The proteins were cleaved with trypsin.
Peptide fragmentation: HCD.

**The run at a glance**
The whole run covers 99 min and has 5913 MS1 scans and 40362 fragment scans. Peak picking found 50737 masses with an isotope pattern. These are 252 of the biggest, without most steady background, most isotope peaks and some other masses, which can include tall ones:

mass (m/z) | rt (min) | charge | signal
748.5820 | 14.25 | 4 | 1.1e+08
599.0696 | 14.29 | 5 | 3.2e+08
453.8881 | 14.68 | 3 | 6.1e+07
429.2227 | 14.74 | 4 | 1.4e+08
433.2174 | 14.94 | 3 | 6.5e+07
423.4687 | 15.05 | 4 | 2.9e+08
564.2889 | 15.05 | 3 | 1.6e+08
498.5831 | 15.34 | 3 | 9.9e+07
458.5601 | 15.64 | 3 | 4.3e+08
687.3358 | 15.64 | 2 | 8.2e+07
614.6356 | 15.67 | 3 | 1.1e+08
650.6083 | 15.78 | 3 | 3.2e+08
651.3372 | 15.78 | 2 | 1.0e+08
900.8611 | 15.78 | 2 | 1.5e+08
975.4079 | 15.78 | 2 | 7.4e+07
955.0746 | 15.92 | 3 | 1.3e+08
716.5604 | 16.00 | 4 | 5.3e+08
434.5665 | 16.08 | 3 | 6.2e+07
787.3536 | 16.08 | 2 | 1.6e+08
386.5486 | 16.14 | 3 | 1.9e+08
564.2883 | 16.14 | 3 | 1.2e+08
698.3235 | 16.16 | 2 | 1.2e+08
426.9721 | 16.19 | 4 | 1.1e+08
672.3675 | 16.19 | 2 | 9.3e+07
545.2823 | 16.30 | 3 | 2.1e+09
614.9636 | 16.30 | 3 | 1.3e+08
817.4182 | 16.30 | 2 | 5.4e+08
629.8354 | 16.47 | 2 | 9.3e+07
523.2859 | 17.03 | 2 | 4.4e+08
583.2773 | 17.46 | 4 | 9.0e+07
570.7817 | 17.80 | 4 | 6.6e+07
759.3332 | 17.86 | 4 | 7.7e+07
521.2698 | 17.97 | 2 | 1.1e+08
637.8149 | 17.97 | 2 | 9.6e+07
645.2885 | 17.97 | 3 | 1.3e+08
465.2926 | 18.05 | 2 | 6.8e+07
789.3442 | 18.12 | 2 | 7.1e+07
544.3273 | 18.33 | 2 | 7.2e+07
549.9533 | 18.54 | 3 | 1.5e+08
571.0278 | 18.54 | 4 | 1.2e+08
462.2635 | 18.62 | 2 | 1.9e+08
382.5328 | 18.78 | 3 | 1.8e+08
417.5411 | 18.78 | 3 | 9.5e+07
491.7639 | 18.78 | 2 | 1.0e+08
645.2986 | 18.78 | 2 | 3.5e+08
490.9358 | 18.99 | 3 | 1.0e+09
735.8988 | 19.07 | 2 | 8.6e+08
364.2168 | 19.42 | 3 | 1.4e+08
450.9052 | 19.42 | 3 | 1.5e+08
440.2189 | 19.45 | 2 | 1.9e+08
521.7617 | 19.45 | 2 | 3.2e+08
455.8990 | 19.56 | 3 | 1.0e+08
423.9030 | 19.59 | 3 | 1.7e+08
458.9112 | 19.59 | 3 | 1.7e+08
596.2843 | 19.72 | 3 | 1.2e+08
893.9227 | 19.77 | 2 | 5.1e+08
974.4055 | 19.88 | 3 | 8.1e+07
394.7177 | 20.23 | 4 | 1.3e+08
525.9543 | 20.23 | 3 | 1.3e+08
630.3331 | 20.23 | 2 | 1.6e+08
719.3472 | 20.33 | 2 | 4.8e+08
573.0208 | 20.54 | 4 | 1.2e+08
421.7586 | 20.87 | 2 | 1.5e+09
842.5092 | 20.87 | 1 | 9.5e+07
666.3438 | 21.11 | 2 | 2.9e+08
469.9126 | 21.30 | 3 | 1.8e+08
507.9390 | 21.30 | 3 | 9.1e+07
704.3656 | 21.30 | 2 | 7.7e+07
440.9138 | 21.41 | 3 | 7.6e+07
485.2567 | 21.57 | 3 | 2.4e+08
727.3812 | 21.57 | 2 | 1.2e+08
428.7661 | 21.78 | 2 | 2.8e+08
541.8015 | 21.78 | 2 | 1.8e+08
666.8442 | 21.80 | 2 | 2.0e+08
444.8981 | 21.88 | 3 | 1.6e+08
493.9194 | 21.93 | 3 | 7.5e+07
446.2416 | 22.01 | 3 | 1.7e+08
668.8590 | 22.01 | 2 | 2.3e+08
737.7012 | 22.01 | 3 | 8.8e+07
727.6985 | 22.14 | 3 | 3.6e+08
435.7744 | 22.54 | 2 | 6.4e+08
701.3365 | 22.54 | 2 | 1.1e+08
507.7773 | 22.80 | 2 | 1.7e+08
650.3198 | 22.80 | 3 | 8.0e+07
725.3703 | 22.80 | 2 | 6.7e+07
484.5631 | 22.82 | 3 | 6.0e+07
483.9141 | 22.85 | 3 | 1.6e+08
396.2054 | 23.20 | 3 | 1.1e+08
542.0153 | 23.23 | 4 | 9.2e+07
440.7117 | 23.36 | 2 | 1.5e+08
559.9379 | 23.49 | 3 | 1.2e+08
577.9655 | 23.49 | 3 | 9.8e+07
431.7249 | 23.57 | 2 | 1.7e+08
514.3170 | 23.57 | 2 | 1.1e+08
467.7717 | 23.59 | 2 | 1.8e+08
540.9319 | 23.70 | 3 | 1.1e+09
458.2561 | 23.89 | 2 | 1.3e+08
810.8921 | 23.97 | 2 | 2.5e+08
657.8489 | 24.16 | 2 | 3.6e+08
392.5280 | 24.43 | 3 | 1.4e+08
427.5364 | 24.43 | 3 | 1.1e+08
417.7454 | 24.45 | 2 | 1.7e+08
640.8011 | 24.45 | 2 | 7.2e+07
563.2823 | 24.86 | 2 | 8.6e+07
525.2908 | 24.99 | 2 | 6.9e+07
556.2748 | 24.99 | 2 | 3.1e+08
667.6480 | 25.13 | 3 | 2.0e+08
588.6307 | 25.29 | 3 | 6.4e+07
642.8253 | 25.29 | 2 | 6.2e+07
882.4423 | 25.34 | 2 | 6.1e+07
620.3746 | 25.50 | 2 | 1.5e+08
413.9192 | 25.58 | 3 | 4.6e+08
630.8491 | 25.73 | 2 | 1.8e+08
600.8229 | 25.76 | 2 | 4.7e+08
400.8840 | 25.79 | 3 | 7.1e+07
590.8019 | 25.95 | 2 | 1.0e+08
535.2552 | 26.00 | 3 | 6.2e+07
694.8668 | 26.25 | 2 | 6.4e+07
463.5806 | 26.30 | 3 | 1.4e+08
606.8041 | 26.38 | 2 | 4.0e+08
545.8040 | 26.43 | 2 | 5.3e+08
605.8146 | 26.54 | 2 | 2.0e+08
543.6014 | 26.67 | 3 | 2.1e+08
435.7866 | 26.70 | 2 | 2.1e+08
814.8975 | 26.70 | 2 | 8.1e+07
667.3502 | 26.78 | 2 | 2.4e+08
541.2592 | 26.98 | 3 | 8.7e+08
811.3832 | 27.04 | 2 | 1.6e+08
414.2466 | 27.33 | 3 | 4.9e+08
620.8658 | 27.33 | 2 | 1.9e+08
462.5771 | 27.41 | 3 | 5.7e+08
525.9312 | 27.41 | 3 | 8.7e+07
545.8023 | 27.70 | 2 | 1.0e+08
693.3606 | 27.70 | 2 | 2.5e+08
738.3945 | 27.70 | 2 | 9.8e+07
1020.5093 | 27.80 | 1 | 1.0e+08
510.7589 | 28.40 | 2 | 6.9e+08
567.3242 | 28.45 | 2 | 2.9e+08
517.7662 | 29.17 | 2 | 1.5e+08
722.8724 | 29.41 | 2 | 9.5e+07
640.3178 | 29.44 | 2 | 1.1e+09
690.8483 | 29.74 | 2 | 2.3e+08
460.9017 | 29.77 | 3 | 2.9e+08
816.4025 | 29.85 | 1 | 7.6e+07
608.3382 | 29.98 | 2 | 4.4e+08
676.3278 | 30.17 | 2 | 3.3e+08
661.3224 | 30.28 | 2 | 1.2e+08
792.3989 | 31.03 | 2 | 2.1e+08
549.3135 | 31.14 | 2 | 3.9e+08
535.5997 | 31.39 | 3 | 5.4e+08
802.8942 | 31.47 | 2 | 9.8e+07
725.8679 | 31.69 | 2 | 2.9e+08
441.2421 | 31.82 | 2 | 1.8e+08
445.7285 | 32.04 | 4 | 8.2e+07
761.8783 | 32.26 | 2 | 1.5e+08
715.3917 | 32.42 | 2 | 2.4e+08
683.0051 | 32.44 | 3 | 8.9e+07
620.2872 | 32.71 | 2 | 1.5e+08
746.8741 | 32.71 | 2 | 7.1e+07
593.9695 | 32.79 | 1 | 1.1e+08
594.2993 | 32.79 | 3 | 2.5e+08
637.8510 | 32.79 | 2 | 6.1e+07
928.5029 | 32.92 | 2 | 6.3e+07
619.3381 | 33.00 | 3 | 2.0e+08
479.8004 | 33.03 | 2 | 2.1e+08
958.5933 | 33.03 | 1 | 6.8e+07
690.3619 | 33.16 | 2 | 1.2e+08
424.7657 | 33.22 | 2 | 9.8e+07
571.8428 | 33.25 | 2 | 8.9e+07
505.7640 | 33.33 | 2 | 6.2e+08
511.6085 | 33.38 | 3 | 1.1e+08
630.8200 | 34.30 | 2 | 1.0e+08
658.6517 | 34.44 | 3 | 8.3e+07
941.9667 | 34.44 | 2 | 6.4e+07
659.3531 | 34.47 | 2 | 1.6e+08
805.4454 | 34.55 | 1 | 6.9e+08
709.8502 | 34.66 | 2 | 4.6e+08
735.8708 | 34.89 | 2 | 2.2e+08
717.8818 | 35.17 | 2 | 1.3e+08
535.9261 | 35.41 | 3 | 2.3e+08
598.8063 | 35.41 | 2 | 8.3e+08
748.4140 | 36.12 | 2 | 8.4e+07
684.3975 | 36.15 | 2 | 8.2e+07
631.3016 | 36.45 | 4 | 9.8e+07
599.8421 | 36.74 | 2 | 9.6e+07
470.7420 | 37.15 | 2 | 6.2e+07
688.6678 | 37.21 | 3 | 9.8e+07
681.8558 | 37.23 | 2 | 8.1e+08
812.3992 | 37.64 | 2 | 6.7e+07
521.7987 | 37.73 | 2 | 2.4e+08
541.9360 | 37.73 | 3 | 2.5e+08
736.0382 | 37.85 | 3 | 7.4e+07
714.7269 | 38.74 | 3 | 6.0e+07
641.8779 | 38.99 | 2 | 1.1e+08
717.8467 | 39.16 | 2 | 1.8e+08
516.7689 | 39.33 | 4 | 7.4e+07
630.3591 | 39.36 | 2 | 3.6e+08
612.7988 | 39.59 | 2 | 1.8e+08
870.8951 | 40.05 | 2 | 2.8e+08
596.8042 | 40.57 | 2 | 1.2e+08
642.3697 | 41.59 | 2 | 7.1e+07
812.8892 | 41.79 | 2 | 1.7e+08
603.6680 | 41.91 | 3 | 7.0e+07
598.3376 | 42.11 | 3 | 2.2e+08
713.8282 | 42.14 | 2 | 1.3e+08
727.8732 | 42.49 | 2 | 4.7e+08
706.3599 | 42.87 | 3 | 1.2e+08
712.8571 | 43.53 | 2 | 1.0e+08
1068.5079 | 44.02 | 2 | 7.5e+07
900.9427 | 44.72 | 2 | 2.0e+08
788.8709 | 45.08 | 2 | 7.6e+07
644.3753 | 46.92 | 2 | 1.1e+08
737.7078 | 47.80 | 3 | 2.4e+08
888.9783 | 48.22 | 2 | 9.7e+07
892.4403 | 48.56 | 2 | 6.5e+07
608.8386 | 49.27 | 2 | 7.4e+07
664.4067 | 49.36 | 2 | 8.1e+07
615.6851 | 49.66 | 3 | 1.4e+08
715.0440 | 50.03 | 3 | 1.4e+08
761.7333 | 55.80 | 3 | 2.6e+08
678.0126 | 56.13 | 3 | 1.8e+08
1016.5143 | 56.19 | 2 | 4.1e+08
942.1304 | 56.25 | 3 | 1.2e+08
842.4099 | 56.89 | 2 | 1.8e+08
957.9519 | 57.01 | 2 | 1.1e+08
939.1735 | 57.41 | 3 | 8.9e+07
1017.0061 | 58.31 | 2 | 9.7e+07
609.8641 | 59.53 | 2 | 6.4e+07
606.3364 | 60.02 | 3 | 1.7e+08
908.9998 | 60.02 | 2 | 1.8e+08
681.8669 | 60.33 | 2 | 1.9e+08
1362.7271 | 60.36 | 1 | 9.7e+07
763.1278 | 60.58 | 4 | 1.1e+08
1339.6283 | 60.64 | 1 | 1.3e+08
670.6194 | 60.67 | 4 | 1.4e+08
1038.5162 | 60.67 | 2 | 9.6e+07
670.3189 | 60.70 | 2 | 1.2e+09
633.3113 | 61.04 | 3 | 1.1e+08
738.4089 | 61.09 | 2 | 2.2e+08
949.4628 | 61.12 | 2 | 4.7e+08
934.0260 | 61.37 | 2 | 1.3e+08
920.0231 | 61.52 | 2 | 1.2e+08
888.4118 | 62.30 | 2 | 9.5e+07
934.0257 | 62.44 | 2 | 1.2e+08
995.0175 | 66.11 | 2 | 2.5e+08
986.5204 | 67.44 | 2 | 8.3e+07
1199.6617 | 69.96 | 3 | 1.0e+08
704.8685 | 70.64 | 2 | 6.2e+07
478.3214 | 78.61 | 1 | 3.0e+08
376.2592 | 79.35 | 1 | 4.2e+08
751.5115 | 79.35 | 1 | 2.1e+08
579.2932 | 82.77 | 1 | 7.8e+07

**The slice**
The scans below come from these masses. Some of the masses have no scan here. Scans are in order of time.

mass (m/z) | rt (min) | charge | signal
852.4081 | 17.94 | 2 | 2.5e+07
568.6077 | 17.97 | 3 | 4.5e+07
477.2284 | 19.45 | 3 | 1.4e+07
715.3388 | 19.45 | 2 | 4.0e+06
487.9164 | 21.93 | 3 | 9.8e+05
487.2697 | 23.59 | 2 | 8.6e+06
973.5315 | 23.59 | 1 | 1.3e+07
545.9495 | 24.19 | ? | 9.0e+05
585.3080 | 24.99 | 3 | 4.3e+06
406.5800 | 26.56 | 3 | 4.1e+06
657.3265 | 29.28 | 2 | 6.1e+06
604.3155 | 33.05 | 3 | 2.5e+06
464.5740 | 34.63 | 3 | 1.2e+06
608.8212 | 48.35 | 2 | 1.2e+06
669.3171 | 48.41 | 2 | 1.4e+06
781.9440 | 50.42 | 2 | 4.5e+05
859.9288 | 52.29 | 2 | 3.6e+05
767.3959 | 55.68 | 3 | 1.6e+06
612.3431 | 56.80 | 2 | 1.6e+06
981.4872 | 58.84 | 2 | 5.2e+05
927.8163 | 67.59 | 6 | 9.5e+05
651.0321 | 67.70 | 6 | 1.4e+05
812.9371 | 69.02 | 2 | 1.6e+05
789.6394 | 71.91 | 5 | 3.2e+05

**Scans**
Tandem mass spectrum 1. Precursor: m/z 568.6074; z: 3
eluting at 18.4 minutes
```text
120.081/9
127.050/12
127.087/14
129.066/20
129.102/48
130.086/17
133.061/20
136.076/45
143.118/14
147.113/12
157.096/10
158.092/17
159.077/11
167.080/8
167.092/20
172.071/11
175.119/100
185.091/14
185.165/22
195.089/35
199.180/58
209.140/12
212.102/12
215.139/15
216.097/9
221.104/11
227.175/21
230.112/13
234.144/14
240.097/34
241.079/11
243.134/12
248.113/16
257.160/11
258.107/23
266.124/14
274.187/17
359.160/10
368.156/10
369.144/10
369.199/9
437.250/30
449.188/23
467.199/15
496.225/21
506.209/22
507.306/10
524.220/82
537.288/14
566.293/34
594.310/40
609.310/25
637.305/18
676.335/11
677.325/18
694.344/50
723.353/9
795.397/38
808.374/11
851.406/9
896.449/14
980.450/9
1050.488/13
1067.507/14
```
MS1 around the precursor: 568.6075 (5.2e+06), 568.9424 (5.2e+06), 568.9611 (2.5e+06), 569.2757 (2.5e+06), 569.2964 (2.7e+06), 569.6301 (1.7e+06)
Peptide candidates: {"HGASGGGIGNTTQEYVR": "99%"}
Peak assignments: y1+ 175.119, b7+ 524.220, y5+ 694.344, imm Y 136.076, y6+ 795.397, b2+ 195.089, internal QE-H2O 240.097, y4+ 566.293, y3+ 437.250, a8+ 609.310, internal QE 258.107, b6-H2O+ 449.188, b7-H2O+ 506.209, a7+ 496.225, a2+ 167.092, internal GA 129.066, b8+ 637.305, y5-NH3+ 677.325, y1-NH3+ 158.092, y2+ 274.187, b3-H2O+ 248.113, b6+ 467.199, b3+ 266.124, y9+ 1067.507, y7+ 896.449, y9-NH3+ 1050.488, internal TQ 230.112, internal TQ-H2O 212.102, b10+ 808.374, y2-NH3+ 257.160, internal GN 172.071, internal AS 159.077, y13++ 676.335, internal NT 216.097

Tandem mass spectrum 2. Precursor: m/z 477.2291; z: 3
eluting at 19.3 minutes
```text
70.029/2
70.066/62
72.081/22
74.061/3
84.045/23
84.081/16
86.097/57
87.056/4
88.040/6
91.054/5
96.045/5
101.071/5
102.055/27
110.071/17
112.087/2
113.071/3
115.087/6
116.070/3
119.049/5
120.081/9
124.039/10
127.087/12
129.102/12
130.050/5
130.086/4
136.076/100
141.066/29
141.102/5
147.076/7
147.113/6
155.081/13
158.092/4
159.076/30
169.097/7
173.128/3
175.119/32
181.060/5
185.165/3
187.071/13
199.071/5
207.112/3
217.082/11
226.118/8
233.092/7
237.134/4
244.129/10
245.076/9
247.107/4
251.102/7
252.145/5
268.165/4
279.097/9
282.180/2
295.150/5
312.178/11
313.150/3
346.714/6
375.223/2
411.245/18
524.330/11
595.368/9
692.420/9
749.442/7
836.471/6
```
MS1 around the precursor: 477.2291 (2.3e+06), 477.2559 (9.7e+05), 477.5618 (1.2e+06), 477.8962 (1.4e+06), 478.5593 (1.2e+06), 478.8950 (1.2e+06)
Peptide candidates: {"GEYDESGPAIVHR": "99%"}
Peak assignments: imm Y 136.076, imm P 70.066, imm L/I 86.097, y1+ 175.119, a2+ 159.076, imm E 102.055, imm E-H2O 84.045, imm V 72.081, y3+ 411.245, imm H 110.071, internal GP 155.081, b2+ 187.071, internal GP-CO 127.087, internal ES 217.082, y4+ 524.330, y2+ 312.178, y5+ 595.368, internal DE 245.076, internal YD 279.097, y6+ 692.420, internal GPA 226.118, internal PA 169.097, internal YD-CO 251.102, y7+ 749.442, y6++ 346.714, y8+ 836.471, imm D 88.040, y2-NH3+ 295.150, internal PA-CO 141.102, internal ES-H2O 199.071, y1-NH3+ 158.092, internal VH 237.134, internal SGPA 313.150, imm R-NH3 112.087, y7++ 375.223, internal PAI 282.180

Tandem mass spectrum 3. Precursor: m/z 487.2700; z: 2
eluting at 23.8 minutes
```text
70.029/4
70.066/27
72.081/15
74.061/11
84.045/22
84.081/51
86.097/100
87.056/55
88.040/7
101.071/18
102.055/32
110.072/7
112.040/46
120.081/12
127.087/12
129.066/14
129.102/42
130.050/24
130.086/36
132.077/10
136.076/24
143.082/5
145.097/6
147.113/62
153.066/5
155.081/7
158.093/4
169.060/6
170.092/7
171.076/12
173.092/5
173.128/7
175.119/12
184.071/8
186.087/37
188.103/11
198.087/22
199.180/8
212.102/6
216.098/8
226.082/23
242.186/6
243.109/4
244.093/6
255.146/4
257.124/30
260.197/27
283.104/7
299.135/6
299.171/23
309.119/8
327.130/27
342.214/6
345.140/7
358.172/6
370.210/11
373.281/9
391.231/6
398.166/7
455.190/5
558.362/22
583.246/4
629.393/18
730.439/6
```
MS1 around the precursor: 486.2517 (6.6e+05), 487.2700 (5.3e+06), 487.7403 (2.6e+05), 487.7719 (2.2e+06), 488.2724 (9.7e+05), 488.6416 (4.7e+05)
Peptide candidates: {"(ac)-SNTAGQIIK": "99%"}
Peak assignments: imm L/I 86.097, y1+ 147.113, imm N 87.056, imm K-NH3 84.081, y1-H2O+ 129.102, y1-NH3+ 130.086, a1+ 102.055, internal AGQ 257.124, y2+ 260.197, b3-H2O+ 327.130, b1+ 130.050, b2-H2O+ 226.082, internal GQI 299.171, y5+ 558.362, imm Q-NH3 84.045, imm Q 101.071, y6+ 629.393, internal AGQI 370.210, imm T 74.061, y3+ 373.281, a2+ 216.098, b4-H2O+ 398.166, b3+ 345.140, internal TAGQ 358.172, b2+ 244.093, y2-H2O+ 242.186, y7+ 730.439, b5-H2O+ 455.190, b6-H2O+ 583.246

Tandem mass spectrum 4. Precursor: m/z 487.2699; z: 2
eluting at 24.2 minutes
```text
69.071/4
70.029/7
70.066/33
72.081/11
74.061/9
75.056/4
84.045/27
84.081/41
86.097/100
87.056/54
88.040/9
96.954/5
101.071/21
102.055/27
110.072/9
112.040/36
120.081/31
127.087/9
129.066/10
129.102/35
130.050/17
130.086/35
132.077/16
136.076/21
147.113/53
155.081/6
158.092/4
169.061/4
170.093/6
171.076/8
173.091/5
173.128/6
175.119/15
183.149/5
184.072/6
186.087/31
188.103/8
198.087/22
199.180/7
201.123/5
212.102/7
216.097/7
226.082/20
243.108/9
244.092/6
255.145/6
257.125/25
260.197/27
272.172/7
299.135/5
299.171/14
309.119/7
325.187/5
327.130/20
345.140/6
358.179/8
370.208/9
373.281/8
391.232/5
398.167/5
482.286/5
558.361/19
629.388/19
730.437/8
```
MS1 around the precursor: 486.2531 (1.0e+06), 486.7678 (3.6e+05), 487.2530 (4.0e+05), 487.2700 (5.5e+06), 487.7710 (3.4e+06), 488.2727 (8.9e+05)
Same precursor as scan 3 and at about the same time. Recurring here: that scan's b1+, b2+, b3+, y1+, y2+, y3+ and y5+.
Peptide candidates: {"(ac)-SNTAGQIIK": "99%"}
Peak assignments: imm L/I 86.097, imm N 87.056, y1+ 147.113, imm K-NH3 84.081, y1-H2O+ 129.102, y1-NH3+ 130.086, imm Q-NH3 84.045, a1+ 102.055, y2+ 260.197, internal AGQ 257.125, imm Q 101.071, b3-H2O+ 327.130, b2-H2O+ 226.082, y5+ 558.361, b1+ 130.050, internal GQI 299.171, imm T 74.061, internal AGQI 370.208, y3+ 373.281, a2+ 216.097, b2+ 244.092, b3+ 345.140, b4-H2O+ 398.167

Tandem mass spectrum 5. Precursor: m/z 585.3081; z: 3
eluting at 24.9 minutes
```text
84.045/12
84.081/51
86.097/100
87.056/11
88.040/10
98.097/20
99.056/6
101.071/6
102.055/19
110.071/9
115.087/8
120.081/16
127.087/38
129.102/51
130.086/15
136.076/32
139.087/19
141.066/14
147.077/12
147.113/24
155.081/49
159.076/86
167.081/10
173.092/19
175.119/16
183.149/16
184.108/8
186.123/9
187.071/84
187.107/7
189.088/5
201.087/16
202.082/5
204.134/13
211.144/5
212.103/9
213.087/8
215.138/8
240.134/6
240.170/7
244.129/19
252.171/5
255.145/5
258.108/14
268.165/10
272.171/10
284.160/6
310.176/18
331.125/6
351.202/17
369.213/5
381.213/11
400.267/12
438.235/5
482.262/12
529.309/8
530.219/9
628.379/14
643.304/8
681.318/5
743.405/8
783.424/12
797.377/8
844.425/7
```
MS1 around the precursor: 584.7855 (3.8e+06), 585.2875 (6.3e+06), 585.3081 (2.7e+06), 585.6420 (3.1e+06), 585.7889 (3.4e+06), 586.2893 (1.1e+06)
Peptide candidates: {"KGDNDLPGLTDVEKPR": "99%"}
Peak assignments: imm L/I 86.097, imm K-NH3 84.081, imm E 102.055, y1+ 175.119, y5+ 628.379, y3+ 400.267, imm E-H2O 84.045, imm N 87.056, y2+ 272.171, imm D 88.040, b5+ 530.219, b2+ 186.123, y4+ 529.309, y6+ 743.405, b8+ 797.377, b6+ 643.304, y2-NH3+ 255.145
Likely also present: DAAESTLTAYK (2+), giving y1+ 147.113, b2+ 187.071, b3+ 258.108, y2+ 310.176, y3+ 381.213, y4+ 482.262, y7+ 783.424

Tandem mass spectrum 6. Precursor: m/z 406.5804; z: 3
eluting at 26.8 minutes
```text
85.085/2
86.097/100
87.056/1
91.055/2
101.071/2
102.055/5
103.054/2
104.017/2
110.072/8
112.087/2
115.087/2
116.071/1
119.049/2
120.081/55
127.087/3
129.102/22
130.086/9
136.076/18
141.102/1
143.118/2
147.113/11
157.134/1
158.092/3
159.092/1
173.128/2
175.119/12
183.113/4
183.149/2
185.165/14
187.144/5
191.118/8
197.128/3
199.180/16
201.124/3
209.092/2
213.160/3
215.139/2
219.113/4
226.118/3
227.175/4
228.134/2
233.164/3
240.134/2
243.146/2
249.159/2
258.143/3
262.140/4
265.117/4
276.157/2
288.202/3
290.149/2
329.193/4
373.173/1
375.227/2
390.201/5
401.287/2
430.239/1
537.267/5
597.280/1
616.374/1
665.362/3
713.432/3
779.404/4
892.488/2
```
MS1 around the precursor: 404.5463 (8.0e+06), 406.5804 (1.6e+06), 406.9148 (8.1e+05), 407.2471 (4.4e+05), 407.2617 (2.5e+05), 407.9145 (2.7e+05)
Peptide candidates: {"VLILNKFNEK": "99%"}
Peak assignments: imm L/I 86.097, imm F 120.081, y1-H2O+ 129.102, internal LI-CO 199.180, a2+ 185.165, y1+ 147.113, y1-NH3+ 130.086, y3+ 390.201, y4+ 537.267, imm E 102.055, internal LI 227.175, y6+ 779.404, b2+ 213.160, y5+ 665.362, y2-H2O+ 258.143, y7+ 892.488, internal LN 228.134, internal NK 243.146, y2+ 276.157, y3-NH3+ 373.173, imm N 87.056

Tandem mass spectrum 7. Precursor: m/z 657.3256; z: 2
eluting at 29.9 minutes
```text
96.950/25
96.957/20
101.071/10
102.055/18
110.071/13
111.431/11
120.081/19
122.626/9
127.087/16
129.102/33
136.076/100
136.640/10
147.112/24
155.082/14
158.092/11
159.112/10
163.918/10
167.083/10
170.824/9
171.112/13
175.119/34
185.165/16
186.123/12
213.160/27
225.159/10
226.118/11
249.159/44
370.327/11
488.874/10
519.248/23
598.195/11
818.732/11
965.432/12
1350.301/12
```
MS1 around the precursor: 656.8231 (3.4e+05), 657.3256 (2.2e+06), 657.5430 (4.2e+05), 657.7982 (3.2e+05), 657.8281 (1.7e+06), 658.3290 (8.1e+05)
Peptide candidates: unidentified

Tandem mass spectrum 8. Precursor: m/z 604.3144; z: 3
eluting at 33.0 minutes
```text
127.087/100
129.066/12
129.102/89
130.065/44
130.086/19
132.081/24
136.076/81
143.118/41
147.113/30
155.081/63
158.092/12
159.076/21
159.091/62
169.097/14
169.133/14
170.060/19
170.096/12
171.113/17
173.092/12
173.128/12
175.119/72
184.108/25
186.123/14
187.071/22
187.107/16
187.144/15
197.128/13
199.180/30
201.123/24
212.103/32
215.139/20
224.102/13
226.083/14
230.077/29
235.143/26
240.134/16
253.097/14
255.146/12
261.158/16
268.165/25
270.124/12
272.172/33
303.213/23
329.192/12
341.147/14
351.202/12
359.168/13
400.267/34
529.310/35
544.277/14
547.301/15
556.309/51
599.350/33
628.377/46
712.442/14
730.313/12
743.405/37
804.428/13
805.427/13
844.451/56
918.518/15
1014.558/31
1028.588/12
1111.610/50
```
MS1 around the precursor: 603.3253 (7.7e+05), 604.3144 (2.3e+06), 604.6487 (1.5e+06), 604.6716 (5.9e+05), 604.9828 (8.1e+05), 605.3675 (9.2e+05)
Against scan 5, the neutral mass is about 57.02 Da heavier. Shared peaks include that scan's y1+, y2+, y3+, y4+, y5+ and y6+.
Peptide candidates: {"(cam)-KGDNDLPGLTDVEKPR": "55%", "K(cam)GDNDLPGLTDVEKPR": "5%", "KGD(cam)NDLPGLTDVEKPR": "5%"}
Peak assignments, taking the likeliest candidate: y1+ 175.119, y7+ 844.451, y10++ 556.309, y10+ 1111.610, y5+ 628.377, y6+ 743.405, y4+ 529.310, y3+ 400.267, y2+ 272.172, y9+ 1014.558, internal LPG 268.165, y10-H2O++ 547.301, b3-NH3+ 341.147, b1+ 186.123, y1-NH3+ 158.092, y2-NH3+ 255.146

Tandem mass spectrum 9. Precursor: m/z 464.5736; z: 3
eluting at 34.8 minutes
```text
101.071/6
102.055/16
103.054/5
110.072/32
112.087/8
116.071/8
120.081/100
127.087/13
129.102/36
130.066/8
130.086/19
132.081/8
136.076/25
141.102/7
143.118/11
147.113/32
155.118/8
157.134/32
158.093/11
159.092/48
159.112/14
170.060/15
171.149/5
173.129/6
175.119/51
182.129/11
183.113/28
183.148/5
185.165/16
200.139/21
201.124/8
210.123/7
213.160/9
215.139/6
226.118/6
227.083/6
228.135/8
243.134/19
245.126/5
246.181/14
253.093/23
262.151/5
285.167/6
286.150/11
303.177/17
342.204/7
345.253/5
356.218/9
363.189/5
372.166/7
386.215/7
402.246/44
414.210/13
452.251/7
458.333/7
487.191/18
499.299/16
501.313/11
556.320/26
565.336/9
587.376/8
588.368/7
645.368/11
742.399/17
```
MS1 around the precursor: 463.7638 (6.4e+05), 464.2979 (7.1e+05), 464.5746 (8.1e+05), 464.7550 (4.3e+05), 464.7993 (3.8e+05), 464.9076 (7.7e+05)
Peptide candidates: {"AYHDLFGSVVQR": "99%"}
Peak assignments: imm F 120.081, y1+ 175.119, y3+ 402.246, imm H 110.072, imm Y 136.076, b4+ 487.191, y2+ 303.177, y6+ 645.368, y4+ 501.313, y1-NH3+ 158.093, y2-NH3+ 286.150, imm R-NH3 112.087, b3+ 372.166, y2-H2O+ 285.167, imm Q 101.071

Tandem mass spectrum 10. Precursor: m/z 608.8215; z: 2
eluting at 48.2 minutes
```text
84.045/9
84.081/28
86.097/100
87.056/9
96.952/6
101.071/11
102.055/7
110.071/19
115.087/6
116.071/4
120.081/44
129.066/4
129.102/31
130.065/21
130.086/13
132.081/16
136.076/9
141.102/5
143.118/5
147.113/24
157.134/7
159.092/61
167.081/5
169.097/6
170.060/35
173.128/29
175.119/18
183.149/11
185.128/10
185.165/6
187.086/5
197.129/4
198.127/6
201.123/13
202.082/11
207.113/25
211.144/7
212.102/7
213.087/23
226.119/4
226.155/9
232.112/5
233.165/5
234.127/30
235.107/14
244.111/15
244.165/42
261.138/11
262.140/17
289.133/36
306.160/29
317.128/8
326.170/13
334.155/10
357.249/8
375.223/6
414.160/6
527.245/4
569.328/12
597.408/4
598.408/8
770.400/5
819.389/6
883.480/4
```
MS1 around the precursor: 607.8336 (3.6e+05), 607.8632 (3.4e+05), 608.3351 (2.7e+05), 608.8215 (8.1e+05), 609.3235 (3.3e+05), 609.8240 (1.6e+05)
Peptide candidates: {"WFISNPDLPK": "99%"}
Peak assignments: imm L/I 86.097, imm W 159.092, imm F 120.081, y2+ 244.165, y1-H2O+ 129.102, a2+ 306.160, imm K-NH3 84.081, y1+ 147.113, y1-NH3+ 130.086, internal PDL 326.170, y5+ 569.328, b2+ 334.155, y2-H2O+ 226.155, imm N 87.056, y3+ 357.249, internal SNPD 414.160, y7+ 770.400, y8+ 883.480

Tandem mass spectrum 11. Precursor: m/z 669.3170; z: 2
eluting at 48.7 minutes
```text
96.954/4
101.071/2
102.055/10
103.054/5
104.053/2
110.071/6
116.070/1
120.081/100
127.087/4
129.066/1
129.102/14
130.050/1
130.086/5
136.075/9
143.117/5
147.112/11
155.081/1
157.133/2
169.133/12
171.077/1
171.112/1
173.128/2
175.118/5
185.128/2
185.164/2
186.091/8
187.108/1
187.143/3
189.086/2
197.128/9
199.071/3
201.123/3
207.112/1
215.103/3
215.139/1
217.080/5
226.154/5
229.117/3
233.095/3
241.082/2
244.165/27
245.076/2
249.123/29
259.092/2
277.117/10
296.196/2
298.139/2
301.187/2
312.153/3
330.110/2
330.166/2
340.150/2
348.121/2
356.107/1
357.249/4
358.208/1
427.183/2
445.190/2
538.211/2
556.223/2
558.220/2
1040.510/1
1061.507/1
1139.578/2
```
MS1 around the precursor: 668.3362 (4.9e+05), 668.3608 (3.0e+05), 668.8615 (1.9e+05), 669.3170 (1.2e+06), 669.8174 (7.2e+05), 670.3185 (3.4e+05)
Peptide candidates: {"FEEDLDTMLPK": "90%"}
Peak assignments: imm F 120.081, a2+ 249.123, y2+ 244.165, y1-H2O+ 129.102, y1+ 147.112, b2+ 277.117, imm E 102.055, y1-NH3+ 130.086, internal DT 217.080, y2-H2O+ 226.154, y3+ 357.249, internal DL-CO 201.123, internal DL 229.117, internal LDT-H2O 312.153, internal TM 233.095, internal DT-H2O 199.071, imm M 104.053, internal DTM-H2O 330.110, internal DTM 348.121, internal DLDT 445.190, internal EE-H2O 241.082, internal LDT 330.166, internal EE 259.092, internal ED 245.076, internal DT-CO 189.086, y9+ 1061.507

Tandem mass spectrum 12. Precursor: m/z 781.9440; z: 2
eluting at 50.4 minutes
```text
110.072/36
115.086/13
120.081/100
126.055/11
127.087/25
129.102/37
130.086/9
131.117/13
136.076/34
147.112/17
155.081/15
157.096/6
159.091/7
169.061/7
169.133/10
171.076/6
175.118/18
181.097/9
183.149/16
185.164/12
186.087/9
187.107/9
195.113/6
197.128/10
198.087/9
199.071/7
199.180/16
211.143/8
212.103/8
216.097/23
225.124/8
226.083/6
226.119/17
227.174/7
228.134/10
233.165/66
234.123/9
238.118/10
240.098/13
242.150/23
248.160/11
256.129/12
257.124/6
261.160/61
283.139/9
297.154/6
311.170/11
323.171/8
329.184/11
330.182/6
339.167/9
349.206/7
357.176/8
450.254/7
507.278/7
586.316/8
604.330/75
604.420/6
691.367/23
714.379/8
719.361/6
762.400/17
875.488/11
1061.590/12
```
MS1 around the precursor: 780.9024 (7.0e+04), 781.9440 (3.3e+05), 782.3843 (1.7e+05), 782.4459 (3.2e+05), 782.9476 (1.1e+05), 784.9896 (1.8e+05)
Peptide candidates: {"FLLQSVIASPGTTTK": "99%"}
Peak assignments: imm F 120.081, y6+ 604.330, a2+ 233.165, b2+ 261.160, y1-H2O+ 129.102, internal PG-CO 127.087, y7+ 691.367, internal LQ 242.150, internal QS 216.097, y8+ 762.400, y1+ 147.112, internal LL-CO 199.180, internal PG 155.081, y11+ 1061.590, internal ASP 256.129, y9+ 875.488, internal LQS-H2O 311.170, y2+ 248.160, internal LQS 329.184, internal ASP-H2O 238.118, y1-NH3+ 130.086, internal QS-H2O 198.087, internal SV 187.107, y6-H2O+ 586.316, internal PGTT 357.176, y4+ 450.254, y5+ 507.278, internal LL 227.174, y3+ 349.206

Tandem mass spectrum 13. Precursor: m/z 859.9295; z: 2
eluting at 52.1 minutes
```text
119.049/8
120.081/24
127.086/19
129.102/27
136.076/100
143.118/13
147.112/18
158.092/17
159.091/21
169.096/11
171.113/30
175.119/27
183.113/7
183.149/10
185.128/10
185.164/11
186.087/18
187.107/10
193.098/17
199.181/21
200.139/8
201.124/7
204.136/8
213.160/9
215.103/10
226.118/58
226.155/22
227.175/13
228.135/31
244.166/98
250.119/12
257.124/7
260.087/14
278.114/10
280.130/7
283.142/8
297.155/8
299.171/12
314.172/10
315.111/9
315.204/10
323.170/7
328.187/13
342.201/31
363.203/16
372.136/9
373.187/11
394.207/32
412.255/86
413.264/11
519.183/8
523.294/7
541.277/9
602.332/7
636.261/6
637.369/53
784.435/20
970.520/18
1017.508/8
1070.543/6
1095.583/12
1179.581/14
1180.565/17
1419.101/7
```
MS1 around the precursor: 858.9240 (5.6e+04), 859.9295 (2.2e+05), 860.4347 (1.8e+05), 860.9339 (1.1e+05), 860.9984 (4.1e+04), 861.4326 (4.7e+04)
Peptide candidates: {"IGGYSGDVWFPQPAPK": "99%"}
Peak assignments: imm Y 136.076, y2+ 244.166, y4+ 412.255, internal PQ 226.118, y6+ 637.369, internal PQPA 394.207, b3+ 228.135, b2+ 171.113, y1-H2O+ 129.102, imm F 120.081, y2-H2O+ 226.155, imm W 159.091, y7+ 784.435, y1+ 147.112, y8+ 970.520, internal SGD 260.087, a2+ 143.118, b4-H2O+ 373.187, internal PA 169.096, internal DV 215.103, internal GGY 278.114, y3+ 315.204, internal DV-CO 187.107, a3+ 200.139, internal QPA 297.155, y5-NH3+ 523.294, internal PQP 323.170

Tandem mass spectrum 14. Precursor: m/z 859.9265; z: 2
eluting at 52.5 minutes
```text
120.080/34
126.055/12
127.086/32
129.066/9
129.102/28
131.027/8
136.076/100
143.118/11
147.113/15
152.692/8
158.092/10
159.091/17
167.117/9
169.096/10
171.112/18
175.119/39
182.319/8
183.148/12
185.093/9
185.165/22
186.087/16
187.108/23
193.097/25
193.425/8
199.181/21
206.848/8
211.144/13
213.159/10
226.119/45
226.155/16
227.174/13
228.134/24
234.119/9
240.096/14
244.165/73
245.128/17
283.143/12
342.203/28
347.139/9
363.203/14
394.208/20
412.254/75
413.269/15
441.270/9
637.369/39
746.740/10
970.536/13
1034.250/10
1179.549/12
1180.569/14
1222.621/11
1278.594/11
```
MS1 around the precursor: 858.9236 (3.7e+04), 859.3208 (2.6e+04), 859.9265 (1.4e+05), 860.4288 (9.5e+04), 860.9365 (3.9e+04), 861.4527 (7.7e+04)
The same precursor as scan 13 and at about the same time. Shared peaks include scan 13's b2+, b3+, y1+, y2+, y4+ and y6+.
Peptide candidates: {"IGGYSGDVWFPQPAPK": "80%"}
Peak assignments: imm Y 136.076, y4+ 412.254, y2+ 244.165, y6+ 637.369, imm F 120.080, y1-H2O+ 129.102, b3+ 228.134, internal PQPA 394.208, b2+ 171.112, imm W 159.091, y2-H2O+ 226.155, y1+ 147.113, b11+ 1179.549, a2+ 143.118

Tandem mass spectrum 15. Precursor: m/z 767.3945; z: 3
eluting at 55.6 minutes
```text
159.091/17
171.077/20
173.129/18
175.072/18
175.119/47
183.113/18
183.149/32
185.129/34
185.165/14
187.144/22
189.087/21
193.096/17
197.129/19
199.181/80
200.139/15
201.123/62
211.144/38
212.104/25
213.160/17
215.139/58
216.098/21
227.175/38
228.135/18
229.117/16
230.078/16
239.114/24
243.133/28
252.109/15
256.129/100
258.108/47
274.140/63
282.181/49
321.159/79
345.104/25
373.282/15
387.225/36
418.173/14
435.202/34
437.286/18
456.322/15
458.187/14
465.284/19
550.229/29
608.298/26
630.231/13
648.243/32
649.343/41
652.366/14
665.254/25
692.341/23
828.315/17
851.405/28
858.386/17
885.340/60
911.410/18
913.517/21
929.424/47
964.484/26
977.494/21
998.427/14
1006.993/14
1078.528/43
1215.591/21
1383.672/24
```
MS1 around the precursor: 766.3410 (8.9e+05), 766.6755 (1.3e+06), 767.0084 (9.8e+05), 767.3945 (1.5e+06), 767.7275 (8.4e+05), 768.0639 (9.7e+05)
Peptide candidates: {"SSVLIISTDPAHNLSDAFQQR at M+1": "99%"}
Peak assignments: b3-H2O+ 256.129, b3+ 274.140, y1+ 175.119, y9+ 1078.528, y5+ 649.343, b4+ 387.225, y7+ 851.405, y8+ 964.484, y10++ 608.298, y12+ 1383.672, y12++ 692.341, y10+ 1215.591, b2+ 175.072

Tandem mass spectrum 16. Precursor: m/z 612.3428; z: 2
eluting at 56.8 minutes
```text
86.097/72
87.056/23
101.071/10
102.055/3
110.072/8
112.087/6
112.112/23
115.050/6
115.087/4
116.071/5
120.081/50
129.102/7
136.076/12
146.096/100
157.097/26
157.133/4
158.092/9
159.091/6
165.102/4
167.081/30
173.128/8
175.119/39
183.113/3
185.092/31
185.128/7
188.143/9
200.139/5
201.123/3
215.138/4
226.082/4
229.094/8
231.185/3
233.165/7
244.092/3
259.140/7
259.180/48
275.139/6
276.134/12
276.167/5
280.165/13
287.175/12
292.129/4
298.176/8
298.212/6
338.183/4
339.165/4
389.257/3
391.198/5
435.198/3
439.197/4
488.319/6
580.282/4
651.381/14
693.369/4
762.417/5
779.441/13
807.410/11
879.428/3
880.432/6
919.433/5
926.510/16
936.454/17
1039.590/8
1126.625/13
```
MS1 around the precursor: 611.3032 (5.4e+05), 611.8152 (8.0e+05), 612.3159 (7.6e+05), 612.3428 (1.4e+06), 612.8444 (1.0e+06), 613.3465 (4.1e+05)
Peptide candidates: {"PSLFQYVITR": "99%"}
Peak assignments: imm L/I 86.097, imm F 120.081, y1+ 175.119, b2+ 185.092, b2-H2O+ 167.081, a2+ 157.097, y7+ 926.510, y5+ 651.381, b3-H2O+ 280.165, y9+ 1126.625, y6+ 779.441, imm Y 136.076, internal FQ 276.134, imm Q 101.071, y1-NH3+ 158.092, y8+ 1039.590, internal SL-CO 173.128, b3+ 298.176, y2-NH3+ 259.140, y4+ 488.319, imm R-NH3 112.087, y6-NH3+ 762.417, y2+ 276.167, internal QYV 391.198, internal IT 215.138, internal FQY 439.197, internal QY 292.129, internal SL-H2O 183.113, internal SL 201.123

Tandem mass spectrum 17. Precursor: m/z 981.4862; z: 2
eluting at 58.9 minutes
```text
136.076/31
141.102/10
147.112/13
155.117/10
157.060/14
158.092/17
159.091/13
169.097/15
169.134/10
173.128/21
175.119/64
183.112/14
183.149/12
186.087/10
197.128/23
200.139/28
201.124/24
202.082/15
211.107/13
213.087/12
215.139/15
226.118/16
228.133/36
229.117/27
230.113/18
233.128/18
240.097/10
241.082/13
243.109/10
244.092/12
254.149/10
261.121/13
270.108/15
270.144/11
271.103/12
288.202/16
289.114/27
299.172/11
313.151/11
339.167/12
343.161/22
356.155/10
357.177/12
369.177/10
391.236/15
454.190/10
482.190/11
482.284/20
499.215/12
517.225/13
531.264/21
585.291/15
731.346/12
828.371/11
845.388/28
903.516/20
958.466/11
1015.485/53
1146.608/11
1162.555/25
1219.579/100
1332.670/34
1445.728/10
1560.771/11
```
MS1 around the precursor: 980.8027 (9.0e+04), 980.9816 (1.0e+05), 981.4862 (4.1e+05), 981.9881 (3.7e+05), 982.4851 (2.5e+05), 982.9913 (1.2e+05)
Peptide candidates: {"SSNLDLLGFGINAENNQR": "99%"}
Peak assignments: y11+ 1219.579, y1+ 175.119, y9+ 1015.485, internal NL 228.133, y12+ 1332.670, internal NL-CO 200.139, y7+ 845.388, internal LD 229.117, b3+ 289.114, y10+ 1162.555, internal LD-CO 201.124, internal NLD 343.161, y4+ 531.264, y1-NH3+ 158.092, internal SN 202.082, b2-H2O+ 157.060, b5+ 517.225, a3+ 261.121, y6+ 731.346, b3-H2O+ 271.103, internal EN 244.092, b5-H2O+ 499.215, y14+ 1560.771, y8+ 958.466, y7-NH3+ 828.371, internal INA 299.172, y13+ 1445.728, internal NQ 243.109, internal NA 186.087

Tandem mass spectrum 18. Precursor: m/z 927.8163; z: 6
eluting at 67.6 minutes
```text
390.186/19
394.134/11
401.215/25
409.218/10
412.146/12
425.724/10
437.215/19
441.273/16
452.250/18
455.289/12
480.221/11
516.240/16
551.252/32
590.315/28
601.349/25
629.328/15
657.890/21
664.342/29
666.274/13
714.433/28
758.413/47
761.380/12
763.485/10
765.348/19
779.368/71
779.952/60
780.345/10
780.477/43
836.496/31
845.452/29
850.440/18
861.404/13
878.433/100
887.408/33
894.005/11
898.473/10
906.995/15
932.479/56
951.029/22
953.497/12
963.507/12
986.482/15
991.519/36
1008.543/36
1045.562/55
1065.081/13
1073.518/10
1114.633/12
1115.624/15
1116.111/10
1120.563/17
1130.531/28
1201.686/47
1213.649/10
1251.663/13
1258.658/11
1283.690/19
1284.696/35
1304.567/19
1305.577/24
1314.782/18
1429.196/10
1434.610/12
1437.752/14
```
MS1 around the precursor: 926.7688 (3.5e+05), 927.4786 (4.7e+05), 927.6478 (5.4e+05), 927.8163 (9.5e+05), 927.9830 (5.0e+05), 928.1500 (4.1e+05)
Peptide candidates: unknown

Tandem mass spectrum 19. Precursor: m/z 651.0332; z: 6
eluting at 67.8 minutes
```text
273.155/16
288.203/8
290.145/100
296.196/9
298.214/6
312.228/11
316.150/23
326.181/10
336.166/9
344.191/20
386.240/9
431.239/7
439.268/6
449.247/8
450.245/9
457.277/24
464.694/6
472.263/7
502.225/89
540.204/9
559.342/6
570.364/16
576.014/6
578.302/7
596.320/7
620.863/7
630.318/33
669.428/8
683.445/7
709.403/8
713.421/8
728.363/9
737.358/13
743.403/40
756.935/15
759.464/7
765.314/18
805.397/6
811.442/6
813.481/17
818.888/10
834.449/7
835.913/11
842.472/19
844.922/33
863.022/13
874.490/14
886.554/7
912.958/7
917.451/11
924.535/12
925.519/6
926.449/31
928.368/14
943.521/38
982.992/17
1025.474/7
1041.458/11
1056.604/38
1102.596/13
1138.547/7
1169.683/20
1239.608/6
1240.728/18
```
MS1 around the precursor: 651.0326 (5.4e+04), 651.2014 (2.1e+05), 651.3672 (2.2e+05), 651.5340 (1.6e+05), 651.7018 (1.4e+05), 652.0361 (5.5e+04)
Peptide candidates: {"SKPHTIFLPQHTDADYILVVLSGKAILTVLKPDDR": "99%"}
Peak assignments: y2+ 290.145, y4+ 502.225, y6+ 743.403, y8+ 943.521, y9+ 1056.604, y5+ 630.318, b15++ 844.922, b16++ 926.449, y10+ 1169.683, internal SGKA 344.191, y7+ 842.472, y11+ 1240.728, b17++ 982.992, y15++ 813.481, internal SGK 273.155, y14++ 756.935, y16++ 863.022, b8+ 924.535, b16-H2O++ 917.451, internal LVV 312.228, b15-H2O++ 835.913, b4+ 450.245, internal PHT 336.166, internal LSGK 386.240, internal PHTI 449.247, internal PHTIFL 709.403, y13++ 713.421, internal PHTIF 596.320, y11++ 620.863, y8++ 472.263, b7+ 811.442, y8-H2O+ 925.519, internal AIL 298.214

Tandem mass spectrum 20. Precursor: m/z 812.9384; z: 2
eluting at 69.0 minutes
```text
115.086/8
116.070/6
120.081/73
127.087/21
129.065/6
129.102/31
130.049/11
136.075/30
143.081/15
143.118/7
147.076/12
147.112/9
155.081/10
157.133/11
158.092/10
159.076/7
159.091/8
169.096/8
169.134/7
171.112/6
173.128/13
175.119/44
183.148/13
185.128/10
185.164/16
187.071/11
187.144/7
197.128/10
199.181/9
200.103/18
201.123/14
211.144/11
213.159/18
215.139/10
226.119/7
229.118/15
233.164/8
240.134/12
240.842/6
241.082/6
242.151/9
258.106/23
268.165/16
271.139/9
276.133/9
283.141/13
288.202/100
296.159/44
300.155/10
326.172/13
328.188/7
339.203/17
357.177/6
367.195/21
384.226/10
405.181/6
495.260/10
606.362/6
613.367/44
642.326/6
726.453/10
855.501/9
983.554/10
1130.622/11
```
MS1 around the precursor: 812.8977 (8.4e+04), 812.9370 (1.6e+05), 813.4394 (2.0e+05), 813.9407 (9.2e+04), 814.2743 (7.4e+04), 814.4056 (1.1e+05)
Peptide candidates: {"(pyro)-QIAAQFQEIPLDLR": "99%"}
Peak assignments: y2+ 288.202, imm F 120.081, y1+ 175.119, y5+ 613.367, b3+ 296.159, internal QE 258.106, b4+ 367.195, internal AQ 200.103, a4+ 339.203, a3+ 268.165, internal LD 229.118, internal AA 143.081, internal LD-CO 201.123, internal PLD 326.172, internal IP-CO 183.148, internal IP 211.144, y9+ 1130.622, internal IA-CO 157.133, a2+ 197.128, internal IA 185.128, y6+ 726.453, y8+ 983.554, internal IAAQ 384.226, y1-NH3+ 158.092, b5+ 495.260, internal AAQ 271.139, y7+ 855.501, internal QF 276.133, internal AA-CO 115.086, b6+ 642.326

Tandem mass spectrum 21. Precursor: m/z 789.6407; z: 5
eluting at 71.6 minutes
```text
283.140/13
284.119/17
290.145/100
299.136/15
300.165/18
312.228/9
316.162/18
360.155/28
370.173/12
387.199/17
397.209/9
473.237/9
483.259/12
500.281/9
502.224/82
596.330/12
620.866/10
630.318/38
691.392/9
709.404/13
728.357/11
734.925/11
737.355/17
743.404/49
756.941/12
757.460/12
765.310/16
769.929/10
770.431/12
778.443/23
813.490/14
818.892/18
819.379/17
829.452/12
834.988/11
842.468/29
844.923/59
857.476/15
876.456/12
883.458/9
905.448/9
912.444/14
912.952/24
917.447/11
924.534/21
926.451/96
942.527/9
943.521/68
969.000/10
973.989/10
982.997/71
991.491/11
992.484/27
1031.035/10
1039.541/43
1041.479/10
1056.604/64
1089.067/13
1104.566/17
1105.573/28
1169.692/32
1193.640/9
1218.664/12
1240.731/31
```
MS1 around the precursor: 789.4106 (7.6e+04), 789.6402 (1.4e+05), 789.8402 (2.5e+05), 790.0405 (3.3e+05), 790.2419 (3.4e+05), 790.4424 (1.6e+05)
Relative to scan 19, this peptide measures about 43.01 Da heavier. Shared peaks include scan 19's y5+, y6+, y7+, y8+, y9+, y10+, y11+ and y11++. Shifted by that mass, divided by the ion's charge: scan 19's y13++ to 734.925, y14++ to 778.443, y15++ to 834.988.
Peptide candidates: {"SKPHTIFLPQHTDADYILVVLSGK(carb)AILTVLKPDDR": "90%"}
Peak assignments: y2+ 290.145, b16++ 926.451, y4+ 502.224, b17++ 982.997, y8+ 943.521, y9+ 1056.604, b15++ 844.923, y6+ 743.404, b18++ 1039.541, y5+ 630.318, y10+ 1169.692, y11+ 1240.731, y7+ 842.468, y14++ 778.443, b8+ 924.534, internal GK(carb)A 300.165, internal SGK(carb) 316.162, internal SGK(carb)A 387.199, b19++ 1089.067, internal PHTIFL 709.404, y14-NH3++ iso1 770.431, y15++ 834.988, y13++ 734.925, b16-H2O++ 917.447, y11++ 620.866, y14-NH3++ 769.929, b17-H2O++ 973.989, b18-NH3++ 1031.035, internal LVV 312.228

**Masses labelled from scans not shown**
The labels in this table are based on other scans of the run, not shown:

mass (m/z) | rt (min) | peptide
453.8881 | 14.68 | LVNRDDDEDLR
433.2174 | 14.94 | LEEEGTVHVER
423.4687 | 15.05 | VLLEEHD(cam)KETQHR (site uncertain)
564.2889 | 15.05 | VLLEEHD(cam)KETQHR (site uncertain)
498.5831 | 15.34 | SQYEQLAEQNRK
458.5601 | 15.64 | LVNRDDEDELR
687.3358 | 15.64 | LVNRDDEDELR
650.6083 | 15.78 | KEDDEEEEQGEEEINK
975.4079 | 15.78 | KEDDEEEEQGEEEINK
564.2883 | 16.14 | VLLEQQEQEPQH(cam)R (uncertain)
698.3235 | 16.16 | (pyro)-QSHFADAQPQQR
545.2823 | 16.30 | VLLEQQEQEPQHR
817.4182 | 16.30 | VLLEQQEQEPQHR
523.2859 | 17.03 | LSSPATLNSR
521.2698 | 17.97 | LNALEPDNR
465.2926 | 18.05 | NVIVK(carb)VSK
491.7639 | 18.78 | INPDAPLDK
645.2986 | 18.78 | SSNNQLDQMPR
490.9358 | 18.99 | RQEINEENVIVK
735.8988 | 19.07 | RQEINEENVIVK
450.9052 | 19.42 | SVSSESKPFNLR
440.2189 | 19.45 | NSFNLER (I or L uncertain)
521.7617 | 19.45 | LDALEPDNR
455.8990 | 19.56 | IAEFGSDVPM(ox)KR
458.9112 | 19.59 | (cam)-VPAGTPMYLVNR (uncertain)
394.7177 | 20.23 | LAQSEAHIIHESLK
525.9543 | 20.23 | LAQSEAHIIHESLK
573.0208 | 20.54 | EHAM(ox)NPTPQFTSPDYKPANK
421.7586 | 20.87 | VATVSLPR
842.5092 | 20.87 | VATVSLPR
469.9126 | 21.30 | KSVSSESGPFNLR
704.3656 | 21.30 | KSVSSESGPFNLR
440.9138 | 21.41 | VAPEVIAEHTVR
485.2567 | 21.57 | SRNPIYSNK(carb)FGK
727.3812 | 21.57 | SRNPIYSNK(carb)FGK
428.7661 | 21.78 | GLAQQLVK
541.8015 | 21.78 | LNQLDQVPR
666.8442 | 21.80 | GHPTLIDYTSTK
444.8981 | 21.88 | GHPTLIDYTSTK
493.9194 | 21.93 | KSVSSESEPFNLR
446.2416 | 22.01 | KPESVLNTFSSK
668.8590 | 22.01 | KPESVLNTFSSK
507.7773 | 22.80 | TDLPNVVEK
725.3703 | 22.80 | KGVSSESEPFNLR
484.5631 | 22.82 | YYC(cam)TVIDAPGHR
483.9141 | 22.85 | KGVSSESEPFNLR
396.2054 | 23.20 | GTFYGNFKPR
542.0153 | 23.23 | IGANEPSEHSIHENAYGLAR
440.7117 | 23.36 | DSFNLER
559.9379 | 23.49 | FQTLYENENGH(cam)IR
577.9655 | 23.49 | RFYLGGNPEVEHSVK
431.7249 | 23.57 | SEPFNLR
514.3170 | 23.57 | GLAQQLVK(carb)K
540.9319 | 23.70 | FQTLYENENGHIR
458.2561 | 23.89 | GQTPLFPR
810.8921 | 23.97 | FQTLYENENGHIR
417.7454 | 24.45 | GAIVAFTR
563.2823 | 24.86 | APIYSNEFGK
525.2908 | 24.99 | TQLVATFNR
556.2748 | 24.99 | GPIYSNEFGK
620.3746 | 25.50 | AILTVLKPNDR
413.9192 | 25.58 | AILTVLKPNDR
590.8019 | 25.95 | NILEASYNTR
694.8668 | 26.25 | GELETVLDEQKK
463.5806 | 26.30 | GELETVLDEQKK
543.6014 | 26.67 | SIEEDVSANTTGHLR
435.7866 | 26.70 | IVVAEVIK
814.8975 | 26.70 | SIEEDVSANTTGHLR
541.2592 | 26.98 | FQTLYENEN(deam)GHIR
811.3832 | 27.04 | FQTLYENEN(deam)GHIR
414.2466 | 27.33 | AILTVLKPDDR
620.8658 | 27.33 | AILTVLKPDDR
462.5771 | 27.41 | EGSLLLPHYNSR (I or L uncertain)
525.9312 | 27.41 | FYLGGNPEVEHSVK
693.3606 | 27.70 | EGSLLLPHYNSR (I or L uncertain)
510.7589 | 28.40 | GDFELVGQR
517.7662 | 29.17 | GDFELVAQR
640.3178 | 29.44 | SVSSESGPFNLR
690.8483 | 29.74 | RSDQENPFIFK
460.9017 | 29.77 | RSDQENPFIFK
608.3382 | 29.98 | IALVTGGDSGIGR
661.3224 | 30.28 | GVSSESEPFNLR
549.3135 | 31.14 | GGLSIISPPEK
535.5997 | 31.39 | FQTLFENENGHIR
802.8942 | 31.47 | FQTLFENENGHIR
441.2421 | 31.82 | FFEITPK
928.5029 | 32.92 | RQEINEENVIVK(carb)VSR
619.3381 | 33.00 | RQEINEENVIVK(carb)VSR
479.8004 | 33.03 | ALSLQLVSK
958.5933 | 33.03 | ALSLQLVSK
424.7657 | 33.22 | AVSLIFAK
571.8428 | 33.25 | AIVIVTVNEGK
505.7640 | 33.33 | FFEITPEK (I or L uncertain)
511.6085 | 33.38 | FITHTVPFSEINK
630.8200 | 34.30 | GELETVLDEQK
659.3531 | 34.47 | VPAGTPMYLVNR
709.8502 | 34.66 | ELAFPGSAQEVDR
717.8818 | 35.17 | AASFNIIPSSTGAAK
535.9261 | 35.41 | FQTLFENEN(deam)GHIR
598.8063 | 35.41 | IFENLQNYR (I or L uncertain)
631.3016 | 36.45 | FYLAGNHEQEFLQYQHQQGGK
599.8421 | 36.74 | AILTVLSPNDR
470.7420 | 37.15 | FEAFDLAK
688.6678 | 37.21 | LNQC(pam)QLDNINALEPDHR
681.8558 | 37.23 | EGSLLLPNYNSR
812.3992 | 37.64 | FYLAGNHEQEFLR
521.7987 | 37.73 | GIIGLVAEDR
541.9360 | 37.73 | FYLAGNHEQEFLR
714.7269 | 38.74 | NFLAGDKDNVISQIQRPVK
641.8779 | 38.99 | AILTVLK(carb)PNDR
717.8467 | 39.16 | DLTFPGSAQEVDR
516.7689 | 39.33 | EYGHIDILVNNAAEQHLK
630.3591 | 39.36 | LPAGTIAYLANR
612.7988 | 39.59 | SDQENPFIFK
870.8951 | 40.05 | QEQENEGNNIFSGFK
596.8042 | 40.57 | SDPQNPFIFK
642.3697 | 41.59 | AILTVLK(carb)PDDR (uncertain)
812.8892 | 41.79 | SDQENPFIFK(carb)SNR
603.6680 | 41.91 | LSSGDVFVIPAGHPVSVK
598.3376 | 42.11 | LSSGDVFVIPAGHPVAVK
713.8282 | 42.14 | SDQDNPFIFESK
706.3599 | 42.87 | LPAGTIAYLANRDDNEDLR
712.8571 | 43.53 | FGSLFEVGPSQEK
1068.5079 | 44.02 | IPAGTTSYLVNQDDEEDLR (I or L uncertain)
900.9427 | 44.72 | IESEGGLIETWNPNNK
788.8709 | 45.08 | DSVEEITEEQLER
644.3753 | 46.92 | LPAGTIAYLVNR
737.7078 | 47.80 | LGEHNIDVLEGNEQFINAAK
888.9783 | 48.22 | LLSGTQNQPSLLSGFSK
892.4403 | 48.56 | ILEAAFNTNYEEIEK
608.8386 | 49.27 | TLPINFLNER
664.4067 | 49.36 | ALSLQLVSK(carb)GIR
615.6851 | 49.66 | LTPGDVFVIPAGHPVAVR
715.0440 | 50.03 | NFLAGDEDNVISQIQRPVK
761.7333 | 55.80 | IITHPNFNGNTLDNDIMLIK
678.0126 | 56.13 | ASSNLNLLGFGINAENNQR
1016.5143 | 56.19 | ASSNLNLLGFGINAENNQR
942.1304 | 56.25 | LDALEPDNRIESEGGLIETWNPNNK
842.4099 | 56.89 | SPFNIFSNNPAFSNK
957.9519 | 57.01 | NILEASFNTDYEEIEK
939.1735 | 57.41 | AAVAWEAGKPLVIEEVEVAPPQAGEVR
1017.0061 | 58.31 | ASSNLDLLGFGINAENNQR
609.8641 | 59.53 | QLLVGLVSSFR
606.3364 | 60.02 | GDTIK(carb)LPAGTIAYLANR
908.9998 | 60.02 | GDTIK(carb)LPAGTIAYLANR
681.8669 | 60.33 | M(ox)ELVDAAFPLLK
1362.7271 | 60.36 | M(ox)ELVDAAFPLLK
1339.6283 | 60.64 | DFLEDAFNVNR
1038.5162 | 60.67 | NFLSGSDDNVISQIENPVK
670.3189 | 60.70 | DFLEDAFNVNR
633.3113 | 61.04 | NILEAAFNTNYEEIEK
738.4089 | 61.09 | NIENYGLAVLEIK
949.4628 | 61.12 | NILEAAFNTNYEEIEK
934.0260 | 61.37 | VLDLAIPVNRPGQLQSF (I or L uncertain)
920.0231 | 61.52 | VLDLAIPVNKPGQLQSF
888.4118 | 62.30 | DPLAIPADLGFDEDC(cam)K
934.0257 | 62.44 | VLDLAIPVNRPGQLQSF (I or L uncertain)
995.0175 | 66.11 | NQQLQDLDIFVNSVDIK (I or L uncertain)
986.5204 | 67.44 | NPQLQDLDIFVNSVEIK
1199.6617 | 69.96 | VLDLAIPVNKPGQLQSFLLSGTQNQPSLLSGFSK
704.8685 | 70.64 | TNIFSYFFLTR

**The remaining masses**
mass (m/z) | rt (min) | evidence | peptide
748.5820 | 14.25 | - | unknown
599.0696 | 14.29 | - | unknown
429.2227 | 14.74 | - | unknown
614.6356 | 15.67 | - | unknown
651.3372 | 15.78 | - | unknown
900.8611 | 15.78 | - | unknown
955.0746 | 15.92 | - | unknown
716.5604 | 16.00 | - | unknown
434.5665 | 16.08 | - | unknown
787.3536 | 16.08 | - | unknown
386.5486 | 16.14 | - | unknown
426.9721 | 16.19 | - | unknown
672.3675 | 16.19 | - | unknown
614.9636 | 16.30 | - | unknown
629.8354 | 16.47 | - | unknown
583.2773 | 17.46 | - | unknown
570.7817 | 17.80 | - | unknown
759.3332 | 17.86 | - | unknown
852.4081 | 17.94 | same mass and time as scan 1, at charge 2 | HGASGGGIGNTTQEYVR
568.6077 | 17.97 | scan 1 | HGASGGGIGNTTQEYVR
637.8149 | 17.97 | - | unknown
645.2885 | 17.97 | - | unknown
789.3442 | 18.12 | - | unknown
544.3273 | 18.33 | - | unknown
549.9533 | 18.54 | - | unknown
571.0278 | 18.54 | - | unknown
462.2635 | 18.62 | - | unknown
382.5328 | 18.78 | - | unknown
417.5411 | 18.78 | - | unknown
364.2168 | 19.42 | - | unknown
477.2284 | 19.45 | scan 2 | GEYDESGPAIVHR
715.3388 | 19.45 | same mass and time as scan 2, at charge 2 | GEYDESGPAIVHR
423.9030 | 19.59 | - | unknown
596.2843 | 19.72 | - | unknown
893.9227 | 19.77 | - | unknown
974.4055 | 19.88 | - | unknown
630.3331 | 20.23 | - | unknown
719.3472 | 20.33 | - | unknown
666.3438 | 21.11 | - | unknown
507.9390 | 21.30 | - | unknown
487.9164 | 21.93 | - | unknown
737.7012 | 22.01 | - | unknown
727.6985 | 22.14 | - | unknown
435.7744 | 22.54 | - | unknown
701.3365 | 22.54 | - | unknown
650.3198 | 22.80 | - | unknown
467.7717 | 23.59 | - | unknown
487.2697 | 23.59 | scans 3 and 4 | (ac)-SNTAGQIIK
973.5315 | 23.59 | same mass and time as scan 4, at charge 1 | (ac)-SNTAGQIIK
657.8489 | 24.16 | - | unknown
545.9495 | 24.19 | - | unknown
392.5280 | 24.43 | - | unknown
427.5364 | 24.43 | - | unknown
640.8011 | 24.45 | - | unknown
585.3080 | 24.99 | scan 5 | KGDNDLPGLTDVEKPR
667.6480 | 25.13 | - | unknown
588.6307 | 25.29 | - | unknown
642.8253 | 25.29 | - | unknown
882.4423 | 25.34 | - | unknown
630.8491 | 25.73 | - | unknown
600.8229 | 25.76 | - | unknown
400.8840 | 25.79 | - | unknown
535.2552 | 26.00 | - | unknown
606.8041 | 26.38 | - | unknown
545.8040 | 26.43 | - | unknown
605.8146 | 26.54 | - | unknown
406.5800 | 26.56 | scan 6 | VLILNKFNEK
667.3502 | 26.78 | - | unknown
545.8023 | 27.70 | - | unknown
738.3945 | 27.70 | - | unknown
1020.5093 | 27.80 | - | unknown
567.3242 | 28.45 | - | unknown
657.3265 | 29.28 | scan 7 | unknown
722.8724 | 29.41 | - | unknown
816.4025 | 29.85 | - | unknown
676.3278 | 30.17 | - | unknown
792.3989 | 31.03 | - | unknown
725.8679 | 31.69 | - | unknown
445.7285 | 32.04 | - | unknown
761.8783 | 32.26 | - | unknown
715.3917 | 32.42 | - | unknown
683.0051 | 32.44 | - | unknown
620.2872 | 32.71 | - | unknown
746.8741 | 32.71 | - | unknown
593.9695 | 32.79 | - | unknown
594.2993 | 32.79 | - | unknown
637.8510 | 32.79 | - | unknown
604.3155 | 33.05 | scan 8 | (cam)-KGDNDLPGLTDVEKPR (uncertain)
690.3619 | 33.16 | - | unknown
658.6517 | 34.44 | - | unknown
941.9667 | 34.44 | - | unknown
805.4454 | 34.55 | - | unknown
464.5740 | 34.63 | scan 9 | AYHDLFGSVVQR
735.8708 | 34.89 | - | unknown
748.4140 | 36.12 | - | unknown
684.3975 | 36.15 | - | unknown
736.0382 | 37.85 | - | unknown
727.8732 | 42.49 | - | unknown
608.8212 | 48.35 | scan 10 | WFISNPDLPK
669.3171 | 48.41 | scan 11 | FEEDLDTMLPK
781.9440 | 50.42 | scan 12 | FLLQSVIASPGTTTK
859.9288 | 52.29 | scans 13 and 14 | IGGYSGDVWFPQPAPK
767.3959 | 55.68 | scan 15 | SSVLIISTDPAHNLSDAFQQR at M+1
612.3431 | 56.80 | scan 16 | PSLFQYVITR
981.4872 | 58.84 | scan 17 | SSNLDLLGFGINAENNQR
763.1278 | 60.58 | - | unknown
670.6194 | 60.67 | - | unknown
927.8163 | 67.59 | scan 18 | unknown
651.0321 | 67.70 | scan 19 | SKPHTIFLPQHTDADYILVVLSGKAILTVLKPDDR
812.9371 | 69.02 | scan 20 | (pyro)-QIAAQFQEIPLDLR
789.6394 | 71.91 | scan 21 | SKPHTIFLPQHTDADYILVVLSGK(carb)AILTVLKPDDR
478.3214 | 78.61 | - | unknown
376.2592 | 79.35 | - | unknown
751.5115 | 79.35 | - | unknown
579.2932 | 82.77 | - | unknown